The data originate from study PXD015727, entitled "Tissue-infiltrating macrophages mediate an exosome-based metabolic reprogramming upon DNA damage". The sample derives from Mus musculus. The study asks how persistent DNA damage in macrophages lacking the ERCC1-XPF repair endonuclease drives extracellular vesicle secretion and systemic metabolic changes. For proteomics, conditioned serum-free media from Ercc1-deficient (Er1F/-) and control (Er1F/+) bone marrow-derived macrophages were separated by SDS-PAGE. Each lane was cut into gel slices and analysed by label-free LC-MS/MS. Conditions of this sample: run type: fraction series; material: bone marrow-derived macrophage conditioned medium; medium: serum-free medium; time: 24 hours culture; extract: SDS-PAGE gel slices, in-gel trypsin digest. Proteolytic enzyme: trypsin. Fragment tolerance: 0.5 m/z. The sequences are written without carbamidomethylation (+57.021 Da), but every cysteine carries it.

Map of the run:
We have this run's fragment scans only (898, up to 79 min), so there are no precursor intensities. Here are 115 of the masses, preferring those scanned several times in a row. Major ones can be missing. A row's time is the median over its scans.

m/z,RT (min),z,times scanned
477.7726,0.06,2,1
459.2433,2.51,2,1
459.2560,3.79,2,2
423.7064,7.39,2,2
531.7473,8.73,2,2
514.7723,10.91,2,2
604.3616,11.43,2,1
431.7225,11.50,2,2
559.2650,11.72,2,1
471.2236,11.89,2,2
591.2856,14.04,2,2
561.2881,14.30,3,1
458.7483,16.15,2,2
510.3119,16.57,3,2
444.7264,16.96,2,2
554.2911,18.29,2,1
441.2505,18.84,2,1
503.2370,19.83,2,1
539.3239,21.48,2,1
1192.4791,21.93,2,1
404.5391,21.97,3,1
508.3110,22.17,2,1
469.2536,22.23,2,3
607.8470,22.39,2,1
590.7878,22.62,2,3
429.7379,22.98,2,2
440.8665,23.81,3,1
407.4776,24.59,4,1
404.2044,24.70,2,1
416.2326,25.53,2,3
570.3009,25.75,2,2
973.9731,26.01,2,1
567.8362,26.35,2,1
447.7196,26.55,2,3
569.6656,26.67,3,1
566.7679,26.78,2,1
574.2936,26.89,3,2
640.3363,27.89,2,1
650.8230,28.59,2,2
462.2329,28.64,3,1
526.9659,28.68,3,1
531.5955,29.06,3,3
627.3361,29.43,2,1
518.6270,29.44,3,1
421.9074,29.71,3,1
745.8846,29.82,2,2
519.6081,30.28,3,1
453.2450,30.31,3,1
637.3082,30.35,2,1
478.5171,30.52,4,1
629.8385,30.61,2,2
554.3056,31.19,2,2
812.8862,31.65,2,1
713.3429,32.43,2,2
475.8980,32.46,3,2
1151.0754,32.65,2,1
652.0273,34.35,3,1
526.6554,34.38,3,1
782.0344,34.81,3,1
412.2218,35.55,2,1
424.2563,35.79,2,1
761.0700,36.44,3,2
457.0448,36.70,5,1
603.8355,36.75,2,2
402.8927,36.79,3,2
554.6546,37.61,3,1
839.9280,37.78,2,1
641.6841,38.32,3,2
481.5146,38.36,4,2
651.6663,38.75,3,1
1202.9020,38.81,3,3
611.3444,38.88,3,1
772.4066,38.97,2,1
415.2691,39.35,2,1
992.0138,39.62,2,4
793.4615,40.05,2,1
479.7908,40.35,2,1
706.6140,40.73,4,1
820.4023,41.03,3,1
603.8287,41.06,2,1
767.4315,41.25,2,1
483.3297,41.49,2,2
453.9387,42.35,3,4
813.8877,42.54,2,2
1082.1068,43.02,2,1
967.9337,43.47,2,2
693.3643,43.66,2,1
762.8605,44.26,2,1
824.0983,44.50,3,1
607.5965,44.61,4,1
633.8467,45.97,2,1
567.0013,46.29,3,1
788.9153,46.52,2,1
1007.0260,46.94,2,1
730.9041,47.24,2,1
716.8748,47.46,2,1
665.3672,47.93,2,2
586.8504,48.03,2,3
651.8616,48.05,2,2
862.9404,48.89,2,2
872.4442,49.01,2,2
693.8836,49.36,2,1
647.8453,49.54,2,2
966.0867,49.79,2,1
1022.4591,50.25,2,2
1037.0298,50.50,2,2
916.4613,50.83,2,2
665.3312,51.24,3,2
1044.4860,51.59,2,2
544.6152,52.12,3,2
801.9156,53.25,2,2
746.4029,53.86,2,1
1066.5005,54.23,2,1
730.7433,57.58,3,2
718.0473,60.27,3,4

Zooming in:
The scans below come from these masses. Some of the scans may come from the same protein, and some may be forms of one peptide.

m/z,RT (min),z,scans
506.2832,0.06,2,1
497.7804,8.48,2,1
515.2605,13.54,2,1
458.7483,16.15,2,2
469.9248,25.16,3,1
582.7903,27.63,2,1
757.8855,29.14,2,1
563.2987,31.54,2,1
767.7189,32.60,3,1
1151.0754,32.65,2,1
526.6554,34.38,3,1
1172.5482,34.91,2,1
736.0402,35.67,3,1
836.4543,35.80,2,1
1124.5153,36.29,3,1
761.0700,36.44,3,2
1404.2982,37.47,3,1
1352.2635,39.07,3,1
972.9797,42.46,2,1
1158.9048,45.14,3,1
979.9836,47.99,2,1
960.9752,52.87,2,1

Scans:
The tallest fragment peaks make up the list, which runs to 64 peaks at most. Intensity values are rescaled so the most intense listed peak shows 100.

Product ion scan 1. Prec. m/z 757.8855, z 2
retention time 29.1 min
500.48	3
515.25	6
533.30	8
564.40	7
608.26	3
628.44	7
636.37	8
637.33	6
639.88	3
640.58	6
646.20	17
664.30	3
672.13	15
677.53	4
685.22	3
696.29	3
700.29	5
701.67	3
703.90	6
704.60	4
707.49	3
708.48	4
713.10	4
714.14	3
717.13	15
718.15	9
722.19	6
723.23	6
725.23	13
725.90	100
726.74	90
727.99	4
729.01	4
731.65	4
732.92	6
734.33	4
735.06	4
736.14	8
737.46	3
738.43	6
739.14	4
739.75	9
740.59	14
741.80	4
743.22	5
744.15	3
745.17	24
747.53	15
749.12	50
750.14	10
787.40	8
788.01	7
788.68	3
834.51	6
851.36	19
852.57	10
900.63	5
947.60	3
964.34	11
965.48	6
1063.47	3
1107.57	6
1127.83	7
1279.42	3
Explained peaks:
* 677.53 = y5
* 851.36 = y7
* 964.34 = y8
* 672.13 = y12(2+)
* 664.30 = b7
* 1107.57 = b11
* 747.53 = y6-17
* 834.51 = y7-17
* 947.60 = y8-17
* 533.30 = b6-18
* 646.20 = b7-18
* 749.12 = parent-18(2+)
* 965.48 = y8 M+1
Best candidate: ATAGSYISSLRM[Oxidation]NK (prob. 99%)

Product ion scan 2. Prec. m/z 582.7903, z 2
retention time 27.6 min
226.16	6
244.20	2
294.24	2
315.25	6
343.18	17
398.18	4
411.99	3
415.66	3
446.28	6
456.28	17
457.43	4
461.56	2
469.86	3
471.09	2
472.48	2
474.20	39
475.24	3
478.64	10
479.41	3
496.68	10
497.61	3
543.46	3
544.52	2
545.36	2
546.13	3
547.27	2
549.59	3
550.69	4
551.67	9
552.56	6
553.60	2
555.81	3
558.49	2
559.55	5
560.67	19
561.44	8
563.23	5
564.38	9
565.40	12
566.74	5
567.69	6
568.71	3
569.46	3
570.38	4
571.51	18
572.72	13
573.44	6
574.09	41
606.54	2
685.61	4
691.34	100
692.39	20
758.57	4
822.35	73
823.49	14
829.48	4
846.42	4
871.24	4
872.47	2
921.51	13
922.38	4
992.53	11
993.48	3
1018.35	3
Explained peaks:
* 294.24 = y2
* 691.34 = y6
* 822.35 = y7
* 921.51 = y8
* 992.53 = y9
* 496.68 = y9(2+)
* 244.20 = b3
* 343.18 = b4
* 474.20 = b5
* 226.16 = b3-18
* 456.28 = b5-18
* 315.25 = a4
* 446.28 = a5
* 574.09 = parent-18(2+)
* 457.43 = b5-18 M+1
* 475.24 = b5 M+1
* 692.39 = y6 M+1
* 823.49 = y7 M+1
* 922.38 = y8 M+1
* 993.48 = y9 M+1
Best candidate: ATAVMPDGQFK (prob. 99%)

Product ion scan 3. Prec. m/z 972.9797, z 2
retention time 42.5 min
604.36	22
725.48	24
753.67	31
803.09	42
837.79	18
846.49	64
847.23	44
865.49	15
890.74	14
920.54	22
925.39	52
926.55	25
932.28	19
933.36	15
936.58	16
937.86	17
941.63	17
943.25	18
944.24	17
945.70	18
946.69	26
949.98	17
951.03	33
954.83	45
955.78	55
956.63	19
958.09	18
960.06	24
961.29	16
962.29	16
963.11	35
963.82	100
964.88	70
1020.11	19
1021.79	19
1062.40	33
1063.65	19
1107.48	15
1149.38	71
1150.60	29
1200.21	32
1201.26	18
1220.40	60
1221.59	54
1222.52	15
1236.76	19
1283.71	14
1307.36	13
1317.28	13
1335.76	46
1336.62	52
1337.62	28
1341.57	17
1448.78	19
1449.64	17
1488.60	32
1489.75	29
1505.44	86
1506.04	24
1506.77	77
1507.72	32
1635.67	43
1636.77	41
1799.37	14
Explained peaks:
* 604.36 = y4
* 925.39 = y7
* 1062.40 = y8
* 1149.38 = y9
* 1220.40 = y10
* 1335.76 = y11
* 1448.78 = y12
* 1505.44 = y13
* 753.67 = y13(2+)
* 803.09 = y14(2+)
* 846.49 = y15(2+)
* 725.48 = b8
* 1107.48 = b12
* 1341.57 = b14
* 1488.60 = b15
* 1635.67 = b16
* 865.49 = b10-18
* 963.82 = parent-18(2+)
* 926.55 = y7 M+1
* 1221.59 = y10 M+1
* 1449.64 = y12 M+1
* 1489.75 = b15 M+1
* 1636.77 = b16 M+1
Best candidate: GPVSVGIDASHSSFFFYK (prob. 99%)

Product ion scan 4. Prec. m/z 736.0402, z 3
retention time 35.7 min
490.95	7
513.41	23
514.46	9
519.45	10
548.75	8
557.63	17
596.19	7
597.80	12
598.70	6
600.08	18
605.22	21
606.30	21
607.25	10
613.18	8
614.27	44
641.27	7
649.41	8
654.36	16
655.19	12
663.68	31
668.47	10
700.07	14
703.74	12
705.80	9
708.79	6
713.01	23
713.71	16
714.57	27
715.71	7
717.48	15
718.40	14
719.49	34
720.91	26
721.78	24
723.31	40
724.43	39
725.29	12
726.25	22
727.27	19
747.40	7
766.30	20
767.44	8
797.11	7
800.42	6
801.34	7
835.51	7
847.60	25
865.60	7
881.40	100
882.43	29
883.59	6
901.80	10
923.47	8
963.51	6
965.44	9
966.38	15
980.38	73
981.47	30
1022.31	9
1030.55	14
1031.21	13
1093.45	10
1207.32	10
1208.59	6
Explained peaks:
* 606.30 = y5
* 766.30 = y6
* 881.40 = y7
* 980.38 = y8
* 490.95 = y8(2+)
* 1093.45 = y9
* 668.47 = y11(2+)
* 703.74 = y12(2+)
* 747.40 = y13(2+)
* 847.60 = y15(2+)
* 513.41 = b5
* 800.42 = b8
* 557.63 = b11(2+)
* 614.27 = b12(2+)
* 663.68 = b13(2+)
* 720.91 = b14(2+)
* 901.80 = b17(2+)
* 966.38 = b18(2+)
* 1030.55 = b19(2+)
* 963.51 = y8-17
* 835.51 = b16-18(2+)
* 514.46 = b5 M+1
* 607.25 = y5 M+1
* 767.44 = y6 M+1
* 882.43 = y7 M+1
* 981.47 = y8 M+1
Best candidate: TGKLISLSAQNLVDCSNEEK (prob. 99%)

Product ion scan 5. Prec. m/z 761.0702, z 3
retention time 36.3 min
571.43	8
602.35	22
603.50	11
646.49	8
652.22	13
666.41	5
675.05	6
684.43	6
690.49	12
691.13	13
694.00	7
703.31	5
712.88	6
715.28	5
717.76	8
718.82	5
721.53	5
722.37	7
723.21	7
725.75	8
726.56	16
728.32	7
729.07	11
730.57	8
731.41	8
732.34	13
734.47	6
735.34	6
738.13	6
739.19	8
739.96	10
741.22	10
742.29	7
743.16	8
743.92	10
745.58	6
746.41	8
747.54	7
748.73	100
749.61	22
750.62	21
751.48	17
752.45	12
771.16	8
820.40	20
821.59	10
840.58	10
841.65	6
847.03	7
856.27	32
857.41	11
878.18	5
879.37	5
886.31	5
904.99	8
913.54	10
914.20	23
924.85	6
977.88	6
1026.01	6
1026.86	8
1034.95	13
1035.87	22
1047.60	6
Explained peaks:
* 731.41 = y13(2+)
* 691.13 = b6
* 820.40 = b7
* 821.59 = b7 M+1
Best candidate: KSHNSHEVEENGSVFVKLLK (prob. 90%)

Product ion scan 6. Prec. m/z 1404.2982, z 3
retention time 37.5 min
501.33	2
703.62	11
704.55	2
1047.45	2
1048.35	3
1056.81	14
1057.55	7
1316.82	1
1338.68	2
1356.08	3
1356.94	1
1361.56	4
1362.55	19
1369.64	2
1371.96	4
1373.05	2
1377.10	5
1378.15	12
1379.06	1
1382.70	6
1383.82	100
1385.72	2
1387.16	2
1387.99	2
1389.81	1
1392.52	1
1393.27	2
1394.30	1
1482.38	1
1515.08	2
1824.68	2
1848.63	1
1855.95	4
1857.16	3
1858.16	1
Explained peaks:
* 501.33 = y4
* 703.62 = y12(2+)
* 1056.81 = y18(2+)
* 1382.70 = y24(2+)
* 1515.08 = y26(2+)
* 1048.35 = y27(3+)
* 1855.95 = b34(2+)
Best candidate: LSGQM[Oxidation]FSTGSGNTYAYGVM[Oxidation]DSGYRQDLSPEEAYDLGRR (prob. 60%) or another sequence or form (prob. 40%)

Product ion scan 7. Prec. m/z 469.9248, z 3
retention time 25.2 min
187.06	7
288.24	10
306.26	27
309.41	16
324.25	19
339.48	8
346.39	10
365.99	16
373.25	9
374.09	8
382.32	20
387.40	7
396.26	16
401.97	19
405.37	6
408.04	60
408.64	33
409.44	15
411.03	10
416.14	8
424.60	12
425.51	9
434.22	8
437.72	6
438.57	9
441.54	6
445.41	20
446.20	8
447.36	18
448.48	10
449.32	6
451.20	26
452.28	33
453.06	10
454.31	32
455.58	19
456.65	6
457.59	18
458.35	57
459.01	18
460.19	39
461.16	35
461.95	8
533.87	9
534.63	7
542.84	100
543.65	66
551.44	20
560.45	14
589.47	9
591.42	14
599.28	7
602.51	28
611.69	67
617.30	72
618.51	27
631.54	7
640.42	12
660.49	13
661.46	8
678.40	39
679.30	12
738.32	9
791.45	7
Explained peaks:
* 346.39 = y3
* 445.41 = y4
* 560.45 = y5
* 617.30 = y6
* 309.41 = y6(2+)
* 365.99 = y7(2+)
* 542.84 = y11(2+)
* 611.69 = y12(2+)
* 408.04 = y12(3+)
* 451.20 = y13(3+)
* 187.06 = b2
* 324.25 = b3
* 591.42 = b6
* 678.40 = b7
* 791.45 = b8
* 396.26 = b8(2+)
* 631.54 = b13(2+)
* 306.26 = b3-18
* 460.19 = b5-18
* 387.40 = b8-18(2+)
* 679.30 = b7 M+1
Best candidate: GEHPGLSIGDVAKK (prob. 99%)

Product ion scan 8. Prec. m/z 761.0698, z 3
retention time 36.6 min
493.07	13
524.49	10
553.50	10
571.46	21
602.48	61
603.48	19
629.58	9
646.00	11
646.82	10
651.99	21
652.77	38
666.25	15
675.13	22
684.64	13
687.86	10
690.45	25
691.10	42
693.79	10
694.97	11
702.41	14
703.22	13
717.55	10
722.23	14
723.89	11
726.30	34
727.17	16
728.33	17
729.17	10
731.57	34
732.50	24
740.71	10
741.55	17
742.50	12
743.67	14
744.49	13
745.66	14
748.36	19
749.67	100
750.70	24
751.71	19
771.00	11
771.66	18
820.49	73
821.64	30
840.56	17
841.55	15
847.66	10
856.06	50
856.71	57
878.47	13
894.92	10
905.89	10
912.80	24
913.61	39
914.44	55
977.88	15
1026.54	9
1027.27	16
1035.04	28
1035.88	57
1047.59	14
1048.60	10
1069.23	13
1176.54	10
Explained peaks:
* 731.57 = y13(2+)
* 691.10 = b6
* 820.49 = b7
* 821.64 = b7 M+1
Best candidate: KSHNSHEVEENGSVFVKLLK (prob. 45%) or another sequence or form (prob. 55%)

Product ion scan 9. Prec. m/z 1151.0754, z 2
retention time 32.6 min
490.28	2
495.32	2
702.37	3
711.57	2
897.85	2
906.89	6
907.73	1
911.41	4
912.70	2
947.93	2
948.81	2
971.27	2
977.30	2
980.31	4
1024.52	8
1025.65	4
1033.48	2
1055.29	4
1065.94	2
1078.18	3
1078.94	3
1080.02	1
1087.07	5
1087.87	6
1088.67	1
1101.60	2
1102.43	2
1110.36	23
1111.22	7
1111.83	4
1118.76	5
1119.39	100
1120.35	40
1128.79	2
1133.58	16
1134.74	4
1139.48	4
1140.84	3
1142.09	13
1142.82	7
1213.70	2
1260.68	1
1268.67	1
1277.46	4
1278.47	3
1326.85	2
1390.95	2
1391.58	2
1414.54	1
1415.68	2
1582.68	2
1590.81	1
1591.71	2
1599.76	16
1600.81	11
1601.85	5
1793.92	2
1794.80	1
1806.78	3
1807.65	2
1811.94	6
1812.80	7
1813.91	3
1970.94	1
Explained peaks:
* 495.32 = y4
* 911.41 = y8
* 1024.52 = y9
* 1139.48 = y10
* 1599.76 = y14
* 1811.94 = y16
* 906.89 = y16(2+)
* 702.37 = b7
* 1277.46 = b12
* 1806.78 = b17
* 1142.09 = parent-18(2+)
* 1025.65 = y9 M+1
* 1278.47 = b12 M+1
* 1600.81 = y14 M+1
* 1807.65 = b17 M+1
* 1812.80 = y16 M+1
Best candidate: ATAVM[Oxidation]PDGQFKDISLSEYKGK (prob. 99%)

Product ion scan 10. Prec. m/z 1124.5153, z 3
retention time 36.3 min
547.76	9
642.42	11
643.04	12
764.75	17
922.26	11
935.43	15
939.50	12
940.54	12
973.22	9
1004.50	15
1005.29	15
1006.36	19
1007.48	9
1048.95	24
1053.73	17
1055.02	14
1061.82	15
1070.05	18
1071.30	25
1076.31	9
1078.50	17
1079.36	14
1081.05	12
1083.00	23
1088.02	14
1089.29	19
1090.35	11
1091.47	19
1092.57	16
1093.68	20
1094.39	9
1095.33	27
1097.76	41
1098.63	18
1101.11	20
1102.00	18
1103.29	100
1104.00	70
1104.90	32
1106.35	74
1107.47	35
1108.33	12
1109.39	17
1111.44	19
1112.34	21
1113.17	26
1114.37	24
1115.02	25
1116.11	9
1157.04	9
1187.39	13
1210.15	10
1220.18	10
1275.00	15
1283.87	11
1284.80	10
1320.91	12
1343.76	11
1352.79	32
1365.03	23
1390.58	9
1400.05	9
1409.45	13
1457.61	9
Explained peaks:
* 1111.44 = y9
* 642.42 = y11(2+)
* 1004.50 = y17(2+)
* 1061.82 = y18(2+)
* 935.43 = b8
* 1006.36 = b9
* 1283.87 = y23(2+) or y11
* 1007.48 = b9 M+1
Best candidate: [Acetyl]-ADVLDLHEAGGEDFAM[Oxidation]DEDGDESIHKLKEK (prob. 60%) or another sequence or form (prob. 40%)

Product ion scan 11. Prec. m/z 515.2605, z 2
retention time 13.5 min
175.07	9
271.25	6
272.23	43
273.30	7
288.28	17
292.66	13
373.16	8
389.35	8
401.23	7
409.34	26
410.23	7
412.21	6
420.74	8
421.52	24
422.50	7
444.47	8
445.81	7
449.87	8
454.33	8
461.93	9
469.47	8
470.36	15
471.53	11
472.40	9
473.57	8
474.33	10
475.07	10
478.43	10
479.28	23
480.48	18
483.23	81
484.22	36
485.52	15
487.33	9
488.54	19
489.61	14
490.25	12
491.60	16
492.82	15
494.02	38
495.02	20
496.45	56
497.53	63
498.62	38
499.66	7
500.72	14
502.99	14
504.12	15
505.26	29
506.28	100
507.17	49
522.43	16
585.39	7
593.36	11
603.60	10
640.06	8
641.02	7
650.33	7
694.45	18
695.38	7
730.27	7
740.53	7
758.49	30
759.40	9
Explained peaks:
* 175.07 = y1
* 272.23 = y2
* 409.34 = y3
* 522.43 = y4
* 593.36 = y5
* 694.45 = y6
* 421.52 = y7(2+)
* 758.49 = b7
* 490.25 = b5-18
* 740.53 = b7-18
* 506.28 = parent-18(2+)
* 410.23 = y3 M+1
* 695.38 = y6 M+1
* 759.40 = b7 M+1
Best candidate: STM[Oxidation]TALHPR (prob. 99%)

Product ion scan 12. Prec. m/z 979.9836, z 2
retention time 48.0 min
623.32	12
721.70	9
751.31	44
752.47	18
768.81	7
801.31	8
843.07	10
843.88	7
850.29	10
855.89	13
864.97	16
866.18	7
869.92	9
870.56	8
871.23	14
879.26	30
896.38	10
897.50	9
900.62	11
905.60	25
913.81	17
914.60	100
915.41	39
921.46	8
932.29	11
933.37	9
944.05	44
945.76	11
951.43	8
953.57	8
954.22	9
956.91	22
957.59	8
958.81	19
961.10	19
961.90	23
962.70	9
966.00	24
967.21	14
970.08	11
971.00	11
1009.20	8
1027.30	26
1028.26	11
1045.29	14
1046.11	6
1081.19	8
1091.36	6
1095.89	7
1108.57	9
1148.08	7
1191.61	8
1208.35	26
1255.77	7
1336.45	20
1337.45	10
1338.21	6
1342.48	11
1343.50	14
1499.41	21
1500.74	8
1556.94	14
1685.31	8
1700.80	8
Explained peaks:
* 623.32 = y6
* 751.31 = y7
* 1342.48 = y12
* 932.29 = b9
* 1045.29 = b10
* 1208.35 = b11
* 1336.45 = b12
* 1499.41 = b13
* 896.38 = y8-18
* 921.46 = y17-18(2+)
* 801.31 = b8-18
* 914.60 = y8 or b17(2+)
* 1027.30 = y9 or b10-18
* 971.00 = parent-18(2+)
* 752.47 = y7 M+1
* 1046.11 = b10 M+1
* 1337.45 = b12 M+1
Best candidate: VESSDVSDLLYKYGEAAL (prob. 99%)

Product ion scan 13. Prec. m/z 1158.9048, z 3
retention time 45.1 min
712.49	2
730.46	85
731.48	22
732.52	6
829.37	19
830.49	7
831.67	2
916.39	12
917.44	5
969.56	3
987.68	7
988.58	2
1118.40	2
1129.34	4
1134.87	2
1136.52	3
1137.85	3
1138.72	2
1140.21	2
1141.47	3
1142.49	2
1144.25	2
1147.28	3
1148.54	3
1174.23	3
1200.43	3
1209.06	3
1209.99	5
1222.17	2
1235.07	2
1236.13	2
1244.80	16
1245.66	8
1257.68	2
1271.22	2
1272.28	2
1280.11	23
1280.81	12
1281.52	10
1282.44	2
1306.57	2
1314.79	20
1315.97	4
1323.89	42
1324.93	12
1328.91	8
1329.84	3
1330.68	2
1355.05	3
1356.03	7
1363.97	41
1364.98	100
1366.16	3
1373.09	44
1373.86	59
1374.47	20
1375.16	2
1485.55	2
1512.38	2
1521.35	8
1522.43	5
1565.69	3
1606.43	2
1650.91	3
Explained peaks:
* 730.46 = y7
* 829.37 = y8
* 987.68 = y10
* 1280.11 = b25(2+)
* 1323.89 = b26(2+)
* 1373.09 = b27(2+)
* 1521.35 = b30(2+)
* 1650.91 = b33(2+)
* 712.49 = y7-18
* 969.56 = y10-18
* 1314.79 = b26-18(2+)
* 916.39 = y9 or b16(2+)
* 1244.80 = b24(2+) or b11
* 731.48 = y7 M+1
* 830.49 = y8 M+1
* 988.58 = y10 M+1
Best candidate: DM[Oxidation]GLQELAEQLQTTKEESGAVAAAASVPAQSTAR (prob. 90%)

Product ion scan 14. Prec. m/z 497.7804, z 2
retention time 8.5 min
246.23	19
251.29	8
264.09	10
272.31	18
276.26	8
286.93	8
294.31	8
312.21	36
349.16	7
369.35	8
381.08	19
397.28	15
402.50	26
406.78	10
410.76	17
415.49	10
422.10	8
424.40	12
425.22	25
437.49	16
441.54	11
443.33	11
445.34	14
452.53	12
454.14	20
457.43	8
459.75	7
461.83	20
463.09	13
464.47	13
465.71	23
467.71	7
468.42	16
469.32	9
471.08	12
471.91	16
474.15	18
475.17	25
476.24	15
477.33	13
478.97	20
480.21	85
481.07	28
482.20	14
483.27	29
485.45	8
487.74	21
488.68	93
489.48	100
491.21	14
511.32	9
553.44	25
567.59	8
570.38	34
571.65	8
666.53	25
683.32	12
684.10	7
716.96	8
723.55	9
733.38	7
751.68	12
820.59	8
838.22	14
Explained peaks:
* 272.31 = y2
* 570.38 = y5
* 683.32 = y6
* 312.21 = b3
* 425.22 = b4
* 723.55 = b7
* 294.31 = b3-18
* 820.59 = y7 or b8
* 488.68 = parent-18(2+)
Best candidate: SSHIAARPR (prob. 99%)

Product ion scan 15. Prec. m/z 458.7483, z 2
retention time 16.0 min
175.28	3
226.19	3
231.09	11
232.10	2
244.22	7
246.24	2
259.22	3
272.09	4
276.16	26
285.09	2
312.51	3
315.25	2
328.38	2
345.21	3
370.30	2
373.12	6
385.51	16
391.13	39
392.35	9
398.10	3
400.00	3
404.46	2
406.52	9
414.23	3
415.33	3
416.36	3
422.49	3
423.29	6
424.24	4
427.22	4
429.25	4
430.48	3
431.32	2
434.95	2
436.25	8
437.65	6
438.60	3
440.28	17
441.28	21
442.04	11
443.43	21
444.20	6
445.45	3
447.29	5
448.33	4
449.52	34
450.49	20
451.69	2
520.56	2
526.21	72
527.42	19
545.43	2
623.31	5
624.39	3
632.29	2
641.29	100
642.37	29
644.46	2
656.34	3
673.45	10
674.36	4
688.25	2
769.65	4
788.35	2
Explained peaks:
* 244.22 = y2
* 315.25 = y3
* 429.25 = y4
* 526.21 = y5
* 641.29 = y6
* 276.16 = b2
* 391.13 = b3
* 673.45 = b6
* 623.31 = y6-18
* 259.22 = b2-17
* 373.12 = b3-18
* 656.34 = b6-17
* 385.51 = y7(2+) or b7(2+)
* 449.52 = parent-18(2+)
* 642.37 = y6 M+1
* 674.36 = b6 M+1
Best candidate: FKDPNAPK (prob. 99%)

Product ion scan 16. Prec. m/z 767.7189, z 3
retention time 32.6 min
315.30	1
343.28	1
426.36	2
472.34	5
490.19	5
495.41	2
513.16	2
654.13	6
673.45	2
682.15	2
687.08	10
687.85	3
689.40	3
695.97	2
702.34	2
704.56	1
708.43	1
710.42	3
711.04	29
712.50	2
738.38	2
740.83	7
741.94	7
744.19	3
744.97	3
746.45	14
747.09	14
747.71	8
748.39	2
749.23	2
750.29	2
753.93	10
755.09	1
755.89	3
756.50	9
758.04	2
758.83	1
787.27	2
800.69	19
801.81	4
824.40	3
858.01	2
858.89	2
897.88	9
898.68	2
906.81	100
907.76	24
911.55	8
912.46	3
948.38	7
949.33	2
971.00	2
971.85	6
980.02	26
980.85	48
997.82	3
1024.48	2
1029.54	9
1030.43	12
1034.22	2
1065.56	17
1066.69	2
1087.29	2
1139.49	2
The same neutral mass as scan 9, in a different charge state and at about the same time. Recurring here: scan 9's y4, y8 and y16(2+).
Explained peaks:
* 495.41 = y4
* 824.40 = y7
* 911.55 = y8
* 800.69 = y14(2+)
* 906.81 = y16(2+)
* 980.02 = y17(2+)
* 1029.54 = y18(2+)
* 490.19 = b5
* 687.08 = b13-18(2+) or y18(3+)
* 897.88 = y16-17(2+) or y16-18(2+)
* 912.46 = y8 M+1
Best candidate: ATAVM[Oxidation]PDGQFKDISLSEYKGK (prob. 99%)

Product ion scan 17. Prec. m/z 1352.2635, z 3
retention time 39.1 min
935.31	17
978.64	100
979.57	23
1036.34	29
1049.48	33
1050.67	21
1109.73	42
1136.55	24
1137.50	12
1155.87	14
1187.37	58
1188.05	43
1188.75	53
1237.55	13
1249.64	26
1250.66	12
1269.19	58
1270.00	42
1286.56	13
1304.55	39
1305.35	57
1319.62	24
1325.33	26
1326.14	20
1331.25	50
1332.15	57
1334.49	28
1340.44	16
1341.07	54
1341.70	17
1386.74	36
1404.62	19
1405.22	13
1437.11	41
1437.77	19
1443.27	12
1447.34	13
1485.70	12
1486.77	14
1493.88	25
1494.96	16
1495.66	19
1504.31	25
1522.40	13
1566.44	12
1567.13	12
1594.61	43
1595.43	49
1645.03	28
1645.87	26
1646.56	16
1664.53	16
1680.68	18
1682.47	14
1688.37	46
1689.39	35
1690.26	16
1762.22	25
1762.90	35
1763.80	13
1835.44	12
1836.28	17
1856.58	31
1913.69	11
Explained peaks:
* 1049.48 = y9
* 1136.55 = y10
* 1249.64 = y11
* 978.64 = y17(2+)
* 1036.34 = y18(2+)
* 1109.73 = y19(2+)
* 1187.37 = y21(2+)
* 1269.19 = y22(2+)
* 1304.55 = y23(2+)
* 1437.11 = y25(2+)
* 1493.88 = y26(2+)
* 1522.40 = y27(2+)
* 1594.61 = y29(2+)
* 1645.03 = y30(2+)
* 1688.37 = y31(2+)
* 1762.22 = y32(2+)
* 1835.44 = y33(2+)
* 1137.50 = y10 M+1
* 1250.66 = y11 M+1
Best candidate: LSGQM[Oxidation]FSTGSGNTYAYGVM[Oxidation]DSGYRQDLSPEEAYDLGR (prob. 99%)

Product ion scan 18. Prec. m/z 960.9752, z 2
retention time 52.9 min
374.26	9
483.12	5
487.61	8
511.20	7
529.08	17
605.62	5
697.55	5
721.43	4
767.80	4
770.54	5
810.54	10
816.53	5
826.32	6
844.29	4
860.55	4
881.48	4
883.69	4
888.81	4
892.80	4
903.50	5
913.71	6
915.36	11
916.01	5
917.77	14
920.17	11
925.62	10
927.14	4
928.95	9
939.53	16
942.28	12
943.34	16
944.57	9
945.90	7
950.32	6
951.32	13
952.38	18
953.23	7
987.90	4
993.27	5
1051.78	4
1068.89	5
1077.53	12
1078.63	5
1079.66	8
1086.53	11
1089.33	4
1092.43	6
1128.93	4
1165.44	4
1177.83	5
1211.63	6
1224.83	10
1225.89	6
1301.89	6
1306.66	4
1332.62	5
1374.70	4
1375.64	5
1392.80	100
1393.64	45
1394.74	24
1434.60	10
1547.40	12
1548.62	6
Explained peaks:
* 374.26 = y4
* 721.43 = y7
* 1077.53 = y10
* 1224.83 = y11
* 1392.80 = y13
* 810.54 = y16(2+)
* 903.50 = y18(2+)
* 529.08 = b6
* 844.29 = b9
* 1086.53 = b11
* 1434.60 = b14
* 1374.70 = y13-18
* 1375.64 = y13-17
* 511.20 = b6-18
* 826.32 = b9-18
* 939.53 = b10-18
* 1078.63 = y10 M+1
* 1225.89 = y11 M+1
* 1393.64 = y13 M+1
Best candidate: DGEGGLPAFLENSFIGAAR (prob. 99%)

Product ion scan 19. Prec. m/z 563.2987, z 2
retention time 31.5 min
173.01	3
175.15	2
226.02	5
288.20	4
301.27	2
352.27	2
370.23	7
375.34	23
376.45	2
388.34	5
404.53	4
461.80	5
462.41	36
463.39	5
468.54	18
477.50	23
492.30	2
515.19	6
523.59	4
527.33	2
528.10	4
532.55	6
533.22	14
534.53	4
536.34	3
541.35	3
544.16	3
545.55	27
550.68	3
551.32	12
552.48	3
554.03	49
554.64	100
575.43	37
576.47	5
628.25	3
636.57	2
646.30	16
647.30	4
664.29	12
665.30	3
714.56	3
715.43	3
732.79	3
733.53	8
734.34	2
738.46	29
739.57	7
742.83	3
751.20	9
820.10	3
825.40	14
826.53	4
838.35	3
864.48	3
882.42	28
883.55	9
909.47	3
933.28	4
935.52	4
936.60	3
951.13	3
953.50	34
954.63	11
Compared with scan 1, this peptide measures about 389.17 Da lighter. Shared peaks include that scan's b7. Moved by the same mass, divided by the ion's charge: that scan's y5 to 288.20 (y2 here), y7 to 462.41 (y4 here), y8 to 575.43 (y5 here), y12(2+) to 477.50 (y9(2+) here).
Explained peaks:
* 175.15 = y1
* 288.20 = y2
* 375.34 = y3
* 462.41 = y4
* 575.43 = y5
* 738.46 = y6
* 825.40 = y7
* 882.42 = y8
* 953.50 = y9
* 477.50 = y9(2+)
* 173.01 = b2
* 301.27 = b4
* 388.34 = b5
* 551.32 = b6
* 664.29 = b7
* 751.20 = b8
* 838.35 = b9
* 864.48 = y8-18
* 935.52 = y9-18
* 468.54 = y9-18(2+)
* 226.02 = b3-18
* 370.23 = b5-18
* 533.22 = b6-18
* 646.30 = b7-18
* 733.53 = b8-18
* 554.64 = parent-18(2+)
* 376.45 = y3 M+1
* 463.39 = y4 M+1
* 552.48 = b6 M+1
* 576.47 = y5 M+1
* 647.30 = b7-18 M+1
* 665.30 = b7 M+1
* 734.34 = b8-18 M+1
* 739.57 = y6 M+1
* 826.53 = y7 M+1
* 883.55 = y8 M+1
* 954.63 = y9 M+1
Best candidate: ATAGSYISSLR (prob. 99%)

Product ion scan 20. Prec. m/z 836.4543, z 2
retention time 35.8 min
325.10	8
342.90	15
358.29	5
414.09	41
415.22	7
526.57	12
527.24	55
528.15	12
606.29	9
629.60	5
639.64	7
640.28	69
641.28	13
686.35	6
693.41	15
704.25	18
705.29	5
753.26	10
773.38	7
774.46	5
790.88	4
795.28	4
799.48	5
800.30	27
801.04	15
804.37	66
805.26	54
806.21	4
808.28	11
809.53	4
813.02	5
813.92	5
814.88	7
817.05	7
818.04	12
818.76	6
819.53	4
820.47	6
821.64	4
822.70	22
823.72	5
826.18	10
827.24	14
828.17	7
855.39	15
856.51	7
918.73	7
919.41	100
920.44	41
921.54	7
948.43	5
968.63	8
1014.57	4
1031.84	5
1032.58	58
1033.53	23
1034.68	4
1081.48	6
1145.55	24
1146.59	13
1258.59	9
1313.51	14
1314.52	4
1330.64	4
Explained peaks:
* 606.29 = y5
* 693.41 = y6
* 919.41 = y8
* 1032.58 = y9
* 1145.55 = y10
* 1258.59 = y11
* 342.90 = b4
* 414.09 = b5
* 527.24 = b6
* 640.28 = b7
* 753.26 = b8
* 804.37 = y7-18
* 1014.57 = y9-18
* 325.10 = b4-18
* 827.24 = parent-18(2+)
* 415.22 = b5 M+1
* 528.15 = b6 M+1
* 641.28 = b7 M+1
* 920.44 = y8 M+1
* 1033.53 = y9 M+1
* 1146.59 = y10 M+1
Best candidate: [Acetyl]-AASAALILPESPSM[Oxidation]KK (prob. 99%)

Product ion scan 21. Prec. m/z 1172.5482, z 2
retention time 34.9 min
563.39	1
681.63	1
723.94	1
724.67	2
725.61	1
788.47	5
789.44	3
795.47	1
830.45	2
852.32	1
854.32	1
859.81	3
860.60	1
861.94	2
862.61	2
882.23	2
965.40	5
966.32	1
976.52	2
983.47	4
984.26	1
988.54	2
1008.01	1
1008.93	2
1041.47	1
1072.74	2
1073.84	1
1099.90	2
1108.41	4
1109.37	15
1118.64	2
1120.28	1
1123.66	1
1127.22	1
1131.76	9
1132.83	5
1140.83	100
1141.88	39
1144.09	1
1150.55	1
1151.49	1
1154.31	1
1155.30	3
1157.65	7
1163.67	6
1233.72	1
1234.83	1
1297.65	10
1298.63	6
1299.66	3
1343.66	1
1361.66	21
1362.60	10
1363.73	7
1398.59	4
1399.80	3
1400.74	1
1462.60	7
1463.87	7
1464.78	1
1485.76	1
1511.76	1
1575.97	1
Explained peaks:
* 788.47 = y7
* 1361.66 = y12
* 1462.60 = y13
* 1072.74 = y18(2+)
* 983.47 = b8
* 965.40 = b8-18
* 1163.67 = parent-18(2+)
* 789.44 = y7 M+1
* 966.32 = b8-18 M+1
* 1362.60 = y12 M+1
Best candidate: AEEYEFLTPM[Oxidation]EEAPKGM[Oxidation]LAR (prob. 99%)

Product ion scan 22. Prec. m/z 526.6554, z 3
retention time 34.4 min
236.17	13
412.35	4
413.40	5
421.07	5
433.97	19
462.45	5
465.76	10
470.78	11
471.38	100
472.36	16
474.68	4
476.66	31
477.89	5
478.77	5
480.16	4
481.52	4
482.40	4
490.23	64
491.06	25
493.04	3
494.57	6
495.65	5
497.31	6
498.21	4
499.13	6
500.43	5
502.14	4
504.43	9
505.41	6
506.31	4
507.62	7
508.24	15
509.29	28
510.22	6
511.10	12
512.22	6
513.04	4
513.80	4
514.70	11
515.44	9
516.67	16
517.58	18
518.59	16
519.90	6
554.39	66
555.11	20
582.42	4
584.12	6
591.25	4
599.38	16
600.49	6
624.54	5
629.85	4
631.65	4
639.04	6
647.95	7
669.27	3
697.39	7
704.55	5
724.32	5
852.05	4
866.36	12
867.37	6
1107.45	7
Explained peaks:
* 471.38 = y4
* 236.17 = y4(2+)
* 599.38 = y5
* 647.95 = y11(2+)
* 697.39 = y12(2+)
* 866.36 = b8
* 433.97 = b8(2+)
* 490.23 = b9(2+)
* 1107.45 = b10
* 554.39 = b10(2+)
* 508.24 = b5-17
* 472.36 = y4 M+1
* 600.49 = y5 M+1
* 867.37 = b8 M+1
Best candidate: AIVQLVNKLQPQAR (prob. 99%)

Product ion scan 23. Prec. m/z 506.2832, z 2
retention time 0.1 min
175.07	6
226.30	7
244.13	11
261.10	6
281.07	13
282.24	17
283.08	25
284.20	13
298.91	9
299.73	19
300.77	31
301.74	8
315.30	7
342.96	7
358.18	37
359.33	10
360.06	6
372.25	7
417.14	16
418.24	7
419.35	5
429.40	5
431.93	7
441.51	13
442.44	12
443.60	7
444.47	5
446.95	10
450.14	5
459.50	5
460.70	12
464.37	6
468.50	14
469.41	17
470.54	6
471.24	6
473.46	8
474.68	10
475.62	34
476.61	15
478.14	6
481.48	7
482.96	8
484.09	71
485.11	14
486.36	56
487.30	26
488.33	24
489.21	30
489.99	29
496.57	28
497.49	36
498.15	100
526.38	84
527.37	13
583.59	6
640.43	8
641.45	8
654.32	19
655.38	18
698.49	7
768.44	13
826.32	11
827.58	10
Explained peaks:
* 244.13 = y2
* 372.25 = y4
* 469.41 = y5
* 526.38 = y6
* 698.49 = y8
* 486.36 = b6
* 640.43 = b8
* 768.44 = b10
* 226.30 = y2-18
* 497.49 = parent-18(2+)
* 498.15 = parent-17(2+)
* 470.54 = y5 M+1
* 527.37 = y6 M+1
Best candidate: GAKGATGPAGPK (prob. 99%)

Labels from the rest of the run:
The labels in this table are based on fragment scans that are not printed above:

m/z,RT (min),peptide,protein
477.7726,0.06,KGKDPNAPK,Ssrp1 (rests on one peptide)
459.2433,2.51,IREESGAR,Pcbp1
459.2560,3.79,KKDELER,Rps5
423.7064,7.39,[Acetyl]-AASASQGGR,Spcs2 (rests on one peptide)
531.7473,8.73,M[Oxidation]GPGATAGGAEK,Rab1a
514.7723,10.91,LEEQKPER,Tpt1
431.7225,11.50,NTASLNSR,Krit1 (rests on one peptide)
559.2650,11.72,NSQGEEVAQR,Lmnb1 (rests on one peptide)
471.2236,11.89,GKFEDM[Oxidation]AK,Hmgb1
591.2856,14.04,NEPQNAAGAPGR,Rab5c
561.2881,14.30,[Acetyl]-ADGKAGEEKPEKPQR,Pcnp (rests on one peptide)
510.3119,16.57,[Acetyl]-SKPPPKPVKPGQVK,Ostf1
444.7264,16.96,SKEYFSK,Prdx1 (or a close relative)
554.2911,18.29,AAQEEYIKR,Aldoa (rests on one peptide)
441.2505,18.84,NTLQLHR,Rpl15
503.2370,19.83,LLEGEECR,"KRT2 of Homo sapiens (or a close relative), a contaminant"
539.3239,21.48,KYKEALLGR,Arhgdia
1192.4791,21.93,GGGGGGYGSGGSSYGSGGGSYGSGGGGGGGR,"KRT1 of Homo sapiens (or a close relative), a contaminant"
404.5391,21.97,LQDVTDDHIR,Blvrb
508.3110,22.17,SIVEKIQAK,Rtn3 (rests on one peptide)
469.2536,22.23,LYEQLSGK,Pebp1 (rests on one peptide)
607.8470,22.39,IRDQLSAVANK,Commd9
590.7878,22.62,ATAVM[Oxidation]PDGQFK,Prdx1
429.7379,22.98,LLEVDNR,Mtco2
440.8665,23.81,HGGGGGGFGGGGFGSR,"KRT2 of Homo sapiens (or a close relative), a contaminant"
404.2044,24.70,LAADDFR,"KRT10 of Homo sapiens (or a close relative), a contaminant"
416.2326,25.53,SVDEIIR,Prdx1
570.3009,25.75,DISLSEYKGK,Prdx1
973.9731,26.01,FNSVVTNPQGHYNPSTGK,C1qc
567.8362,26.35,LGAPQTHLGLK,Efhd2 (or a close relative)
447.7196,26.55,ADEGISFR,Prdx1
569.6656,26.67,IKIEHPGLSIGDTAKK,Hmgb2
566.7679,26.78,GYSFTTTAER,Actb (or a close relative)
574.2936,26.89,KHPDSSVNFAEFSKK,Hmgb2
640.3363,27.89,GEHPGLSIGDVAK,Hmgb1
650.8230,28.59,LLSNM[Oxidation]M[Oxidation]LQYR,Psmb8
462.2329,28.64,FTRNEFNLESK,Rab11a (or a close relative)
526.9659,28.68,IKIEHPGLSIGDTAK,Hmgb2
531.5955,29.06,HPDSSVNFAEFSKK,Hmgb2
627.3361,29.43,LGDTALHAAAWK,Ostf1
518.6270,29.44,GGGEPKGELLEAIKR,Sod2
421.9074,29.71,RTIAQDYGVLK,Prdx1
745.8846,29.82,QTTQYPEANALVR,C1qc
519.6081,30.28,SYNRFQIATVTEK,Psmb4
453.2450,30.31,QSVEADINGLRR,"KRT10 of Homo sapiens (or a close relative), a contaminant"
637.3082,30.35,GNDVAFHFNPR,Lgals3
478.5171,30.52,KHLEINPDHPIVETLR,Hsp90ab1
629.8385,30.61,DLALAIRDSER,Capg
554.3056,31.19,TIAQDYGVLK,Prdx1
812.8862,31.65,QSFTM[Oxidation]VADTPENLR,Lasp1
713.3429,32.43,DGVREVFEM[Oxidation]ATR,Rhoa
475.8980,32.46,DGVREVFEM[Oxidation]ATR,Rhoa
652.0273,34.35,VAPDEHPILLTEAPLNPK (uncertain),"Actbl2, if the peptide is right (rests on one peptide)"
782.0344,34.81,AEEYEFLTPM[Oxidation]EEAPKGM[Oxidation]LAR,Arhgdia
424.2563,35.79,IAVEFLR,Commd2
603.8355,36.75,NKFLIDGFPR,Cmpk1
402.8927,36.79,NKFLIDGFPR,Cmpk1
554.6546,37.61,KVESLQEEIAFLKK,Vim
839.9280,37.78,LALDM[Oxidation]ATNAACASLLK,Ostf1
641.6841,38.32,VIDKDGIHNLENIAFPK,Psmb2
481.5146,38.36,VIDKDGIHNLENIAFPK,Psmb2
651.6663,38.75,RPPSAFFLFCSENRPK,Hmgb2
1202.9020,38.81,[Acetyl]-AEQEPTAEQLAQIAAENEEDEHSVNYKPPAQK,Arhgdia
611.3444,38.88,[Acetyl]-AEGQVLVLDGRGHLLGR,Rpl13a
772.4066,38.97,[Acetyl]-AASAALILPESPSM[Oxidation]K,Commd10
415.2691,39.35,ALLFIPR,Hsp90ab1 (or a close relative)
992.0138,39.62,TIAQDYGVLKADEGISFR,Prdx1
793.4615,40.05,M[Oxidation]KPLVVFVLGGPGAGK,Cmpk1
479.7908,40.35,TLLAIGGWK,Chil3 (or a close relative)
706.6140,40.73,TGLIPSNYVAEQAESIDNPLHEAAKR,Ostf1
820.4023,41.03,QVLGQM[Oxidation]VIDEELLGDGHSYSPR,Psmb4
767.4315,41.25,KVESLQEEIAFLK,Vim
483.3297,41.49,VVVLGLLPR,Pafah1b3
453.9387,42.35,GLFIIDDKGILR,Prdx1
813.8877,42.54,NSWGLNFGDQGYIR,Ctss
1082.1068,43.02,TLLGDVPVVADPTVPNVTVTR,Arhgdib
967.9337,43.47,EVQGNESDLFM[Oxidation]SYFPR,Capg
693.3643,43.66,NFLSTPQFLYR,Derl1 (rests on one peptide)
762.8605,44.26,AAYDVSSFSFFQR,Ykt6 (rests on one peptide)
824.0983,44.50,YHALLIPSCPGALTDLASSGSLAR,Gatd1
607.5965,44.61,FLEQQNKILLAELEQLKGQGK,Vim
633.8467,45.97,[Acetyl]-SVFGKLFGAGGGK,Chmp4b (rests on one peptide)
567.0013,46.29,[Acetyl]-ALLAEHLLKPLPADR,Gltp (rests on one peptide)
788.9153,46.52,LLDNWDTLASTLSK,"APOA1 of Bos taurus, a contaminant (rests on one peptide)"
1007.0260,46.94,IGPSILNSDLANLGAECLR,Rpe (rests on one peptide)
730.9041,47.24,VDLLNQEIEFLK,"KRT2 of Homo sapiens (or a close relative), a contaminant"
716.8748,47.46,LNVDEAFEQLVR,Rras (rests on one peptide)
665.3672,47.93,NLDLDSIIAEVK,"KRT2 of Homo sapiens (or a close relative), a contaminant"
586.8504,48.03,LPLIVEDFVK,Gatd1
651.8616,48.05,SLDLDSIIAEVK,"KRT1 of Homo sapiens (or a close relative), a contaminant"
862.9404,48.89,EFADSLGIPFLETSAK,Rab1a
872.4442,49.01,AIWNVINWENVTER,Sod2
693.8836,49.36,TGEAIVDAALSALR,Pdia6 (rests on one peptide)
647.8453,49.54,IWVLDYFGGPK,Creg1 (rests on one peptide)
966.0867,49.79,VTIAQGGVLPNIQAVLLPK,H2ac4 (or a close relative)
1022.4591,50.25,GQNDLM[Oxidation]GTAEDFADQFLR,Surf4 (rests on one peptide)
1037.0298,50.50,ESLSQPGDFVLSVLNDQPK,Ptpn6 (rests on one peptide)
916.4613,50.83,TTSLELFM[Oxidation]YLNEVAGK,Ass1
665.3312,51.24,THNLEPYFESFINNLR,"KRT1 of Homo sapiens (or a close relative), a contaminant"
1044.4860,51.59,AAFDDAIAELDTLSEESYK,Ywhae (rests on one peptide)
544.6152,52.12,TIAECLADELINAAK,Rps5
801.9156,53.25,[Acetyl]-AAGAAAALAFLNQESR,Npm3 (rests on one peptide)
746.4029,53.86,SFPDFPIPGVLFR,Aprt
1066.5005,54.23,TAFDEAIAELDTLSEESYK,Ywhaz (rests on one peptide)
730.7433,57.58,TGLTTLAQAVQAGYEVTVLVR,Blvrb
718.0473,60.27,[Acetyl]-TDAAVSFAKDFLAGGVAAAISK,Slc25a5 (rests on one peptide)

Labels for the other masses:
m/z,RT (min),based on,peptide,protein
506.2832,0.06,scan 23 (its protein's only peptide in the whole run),GAKGATGPAGPK,Col11a2 (rests on one peptide)
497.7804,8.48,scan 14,SSHIAARPR,Nudt16
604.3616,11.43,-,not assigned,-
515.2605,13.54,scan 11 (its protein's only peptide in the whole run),STM[Oxidation]TALHPR,Man2b2 (rests on one peptide)
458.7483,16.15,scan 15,FKDPNAPK,Hmgb1
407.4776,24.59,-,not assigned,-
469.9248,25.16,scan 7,GEHPGLSIGDVAKK,Hmgb1
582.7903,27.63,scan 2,ATAVMPDGQFK,Prdx1
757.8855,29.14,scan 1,ATAGSYISSLRM[Oxidation]NK,Psmb8
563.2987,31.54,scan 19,ATAGSYISSLR,Psmb8
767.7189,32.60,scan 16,ATAVM[Oxidation]PDGQFKDISLSEYKGK,Prdx1
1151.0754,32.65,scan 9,ATAVM[Oxidation]PDGQFKDISLSEYKGK,Prdx1
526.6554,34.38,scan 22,AIVQLVNKLQPQAR,Pafah1b3
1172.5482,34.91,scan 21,AEEYEFLTPM[Oxidation]EEAPKGM[Oxidation]LAR,Arhgdia
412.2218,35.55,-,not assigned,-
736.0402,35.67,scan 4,TGKLISLSAQNLVDCSNEEK,Ctss
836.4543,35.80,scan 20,[Acetyl]-AASAALILPESPSM[Oxidation]KK,Commd10
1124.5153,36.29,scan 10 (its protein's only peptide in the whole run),[Acetyl]-ADVLDLHEAGGEDFAM[Oxidation]DEDGDESIHKLKEK (uncertain),"Rbm8a, if the peptide is right (rests on one peptide)"
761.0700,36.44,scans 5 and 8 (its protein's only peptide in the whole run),KSHNSHEVEENGSVFVKLLK,Fancd2 (rests on one peptide)
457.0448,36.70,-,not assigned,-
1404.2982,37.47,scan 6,LSGQM[Oxidation]FSTGSGNTYAYGVM[Oxidation]DSGYRQDLSPEEAYDLGRR (uncertain),"Psmb8, if the peptide is right"
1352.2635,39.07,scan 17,LSGQM[Oxidation]FSTGSGNTYAYGVM[Oxidation]DSGYRQDLSPEEAYDLGR,Psmb8
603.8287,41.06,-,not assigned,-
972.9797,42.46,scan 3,GPVSVGIDASHSSFFFYK,Ctss
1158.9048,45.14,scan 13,DM[Oxidation]GLQELAEQLQTTKEESGAVAAAASVPAQSTAR,Pycard
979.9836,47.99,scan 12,VESSDVSDLLYKYGEAAL,Psmb8
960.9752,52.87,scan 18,DGEGGLPAFLENSFIGAAR,Nudt16

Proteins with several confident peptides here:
- Scans 1, 12, 17 and 19: 4 peptides of Proteasome subunit beta type-8 (Psmb8, P28063). These scans cover residues 92-105, 193-229 and 259-276 of its 276 residues. Scan 6 may belong here too.
- Scans 2, 9 and 16: 2 peptides of Peroxiredoxin-1 (Prdx1, P35700). These scans cover residues 17-37 of its 199 residues.
- Scans 3 and 4: 2 peptides of Cathepsin S (Ctss, O70370). These scans cover residues 164-183 and 255-272 of its 340 residues.
- Scans 7 and 15: 2 peptides of High mobility group protein B1 (Hmgb1, P63158). These scans cover residues 89-96 and 115-128 of its 215 residues.
- Scans 14 and 18: 2 peptides of U8 snoRNA-decapping enzyme (Nudt16, Q6P3D0). These scans cover residues 97-105 and 150-168 of its 195 residues.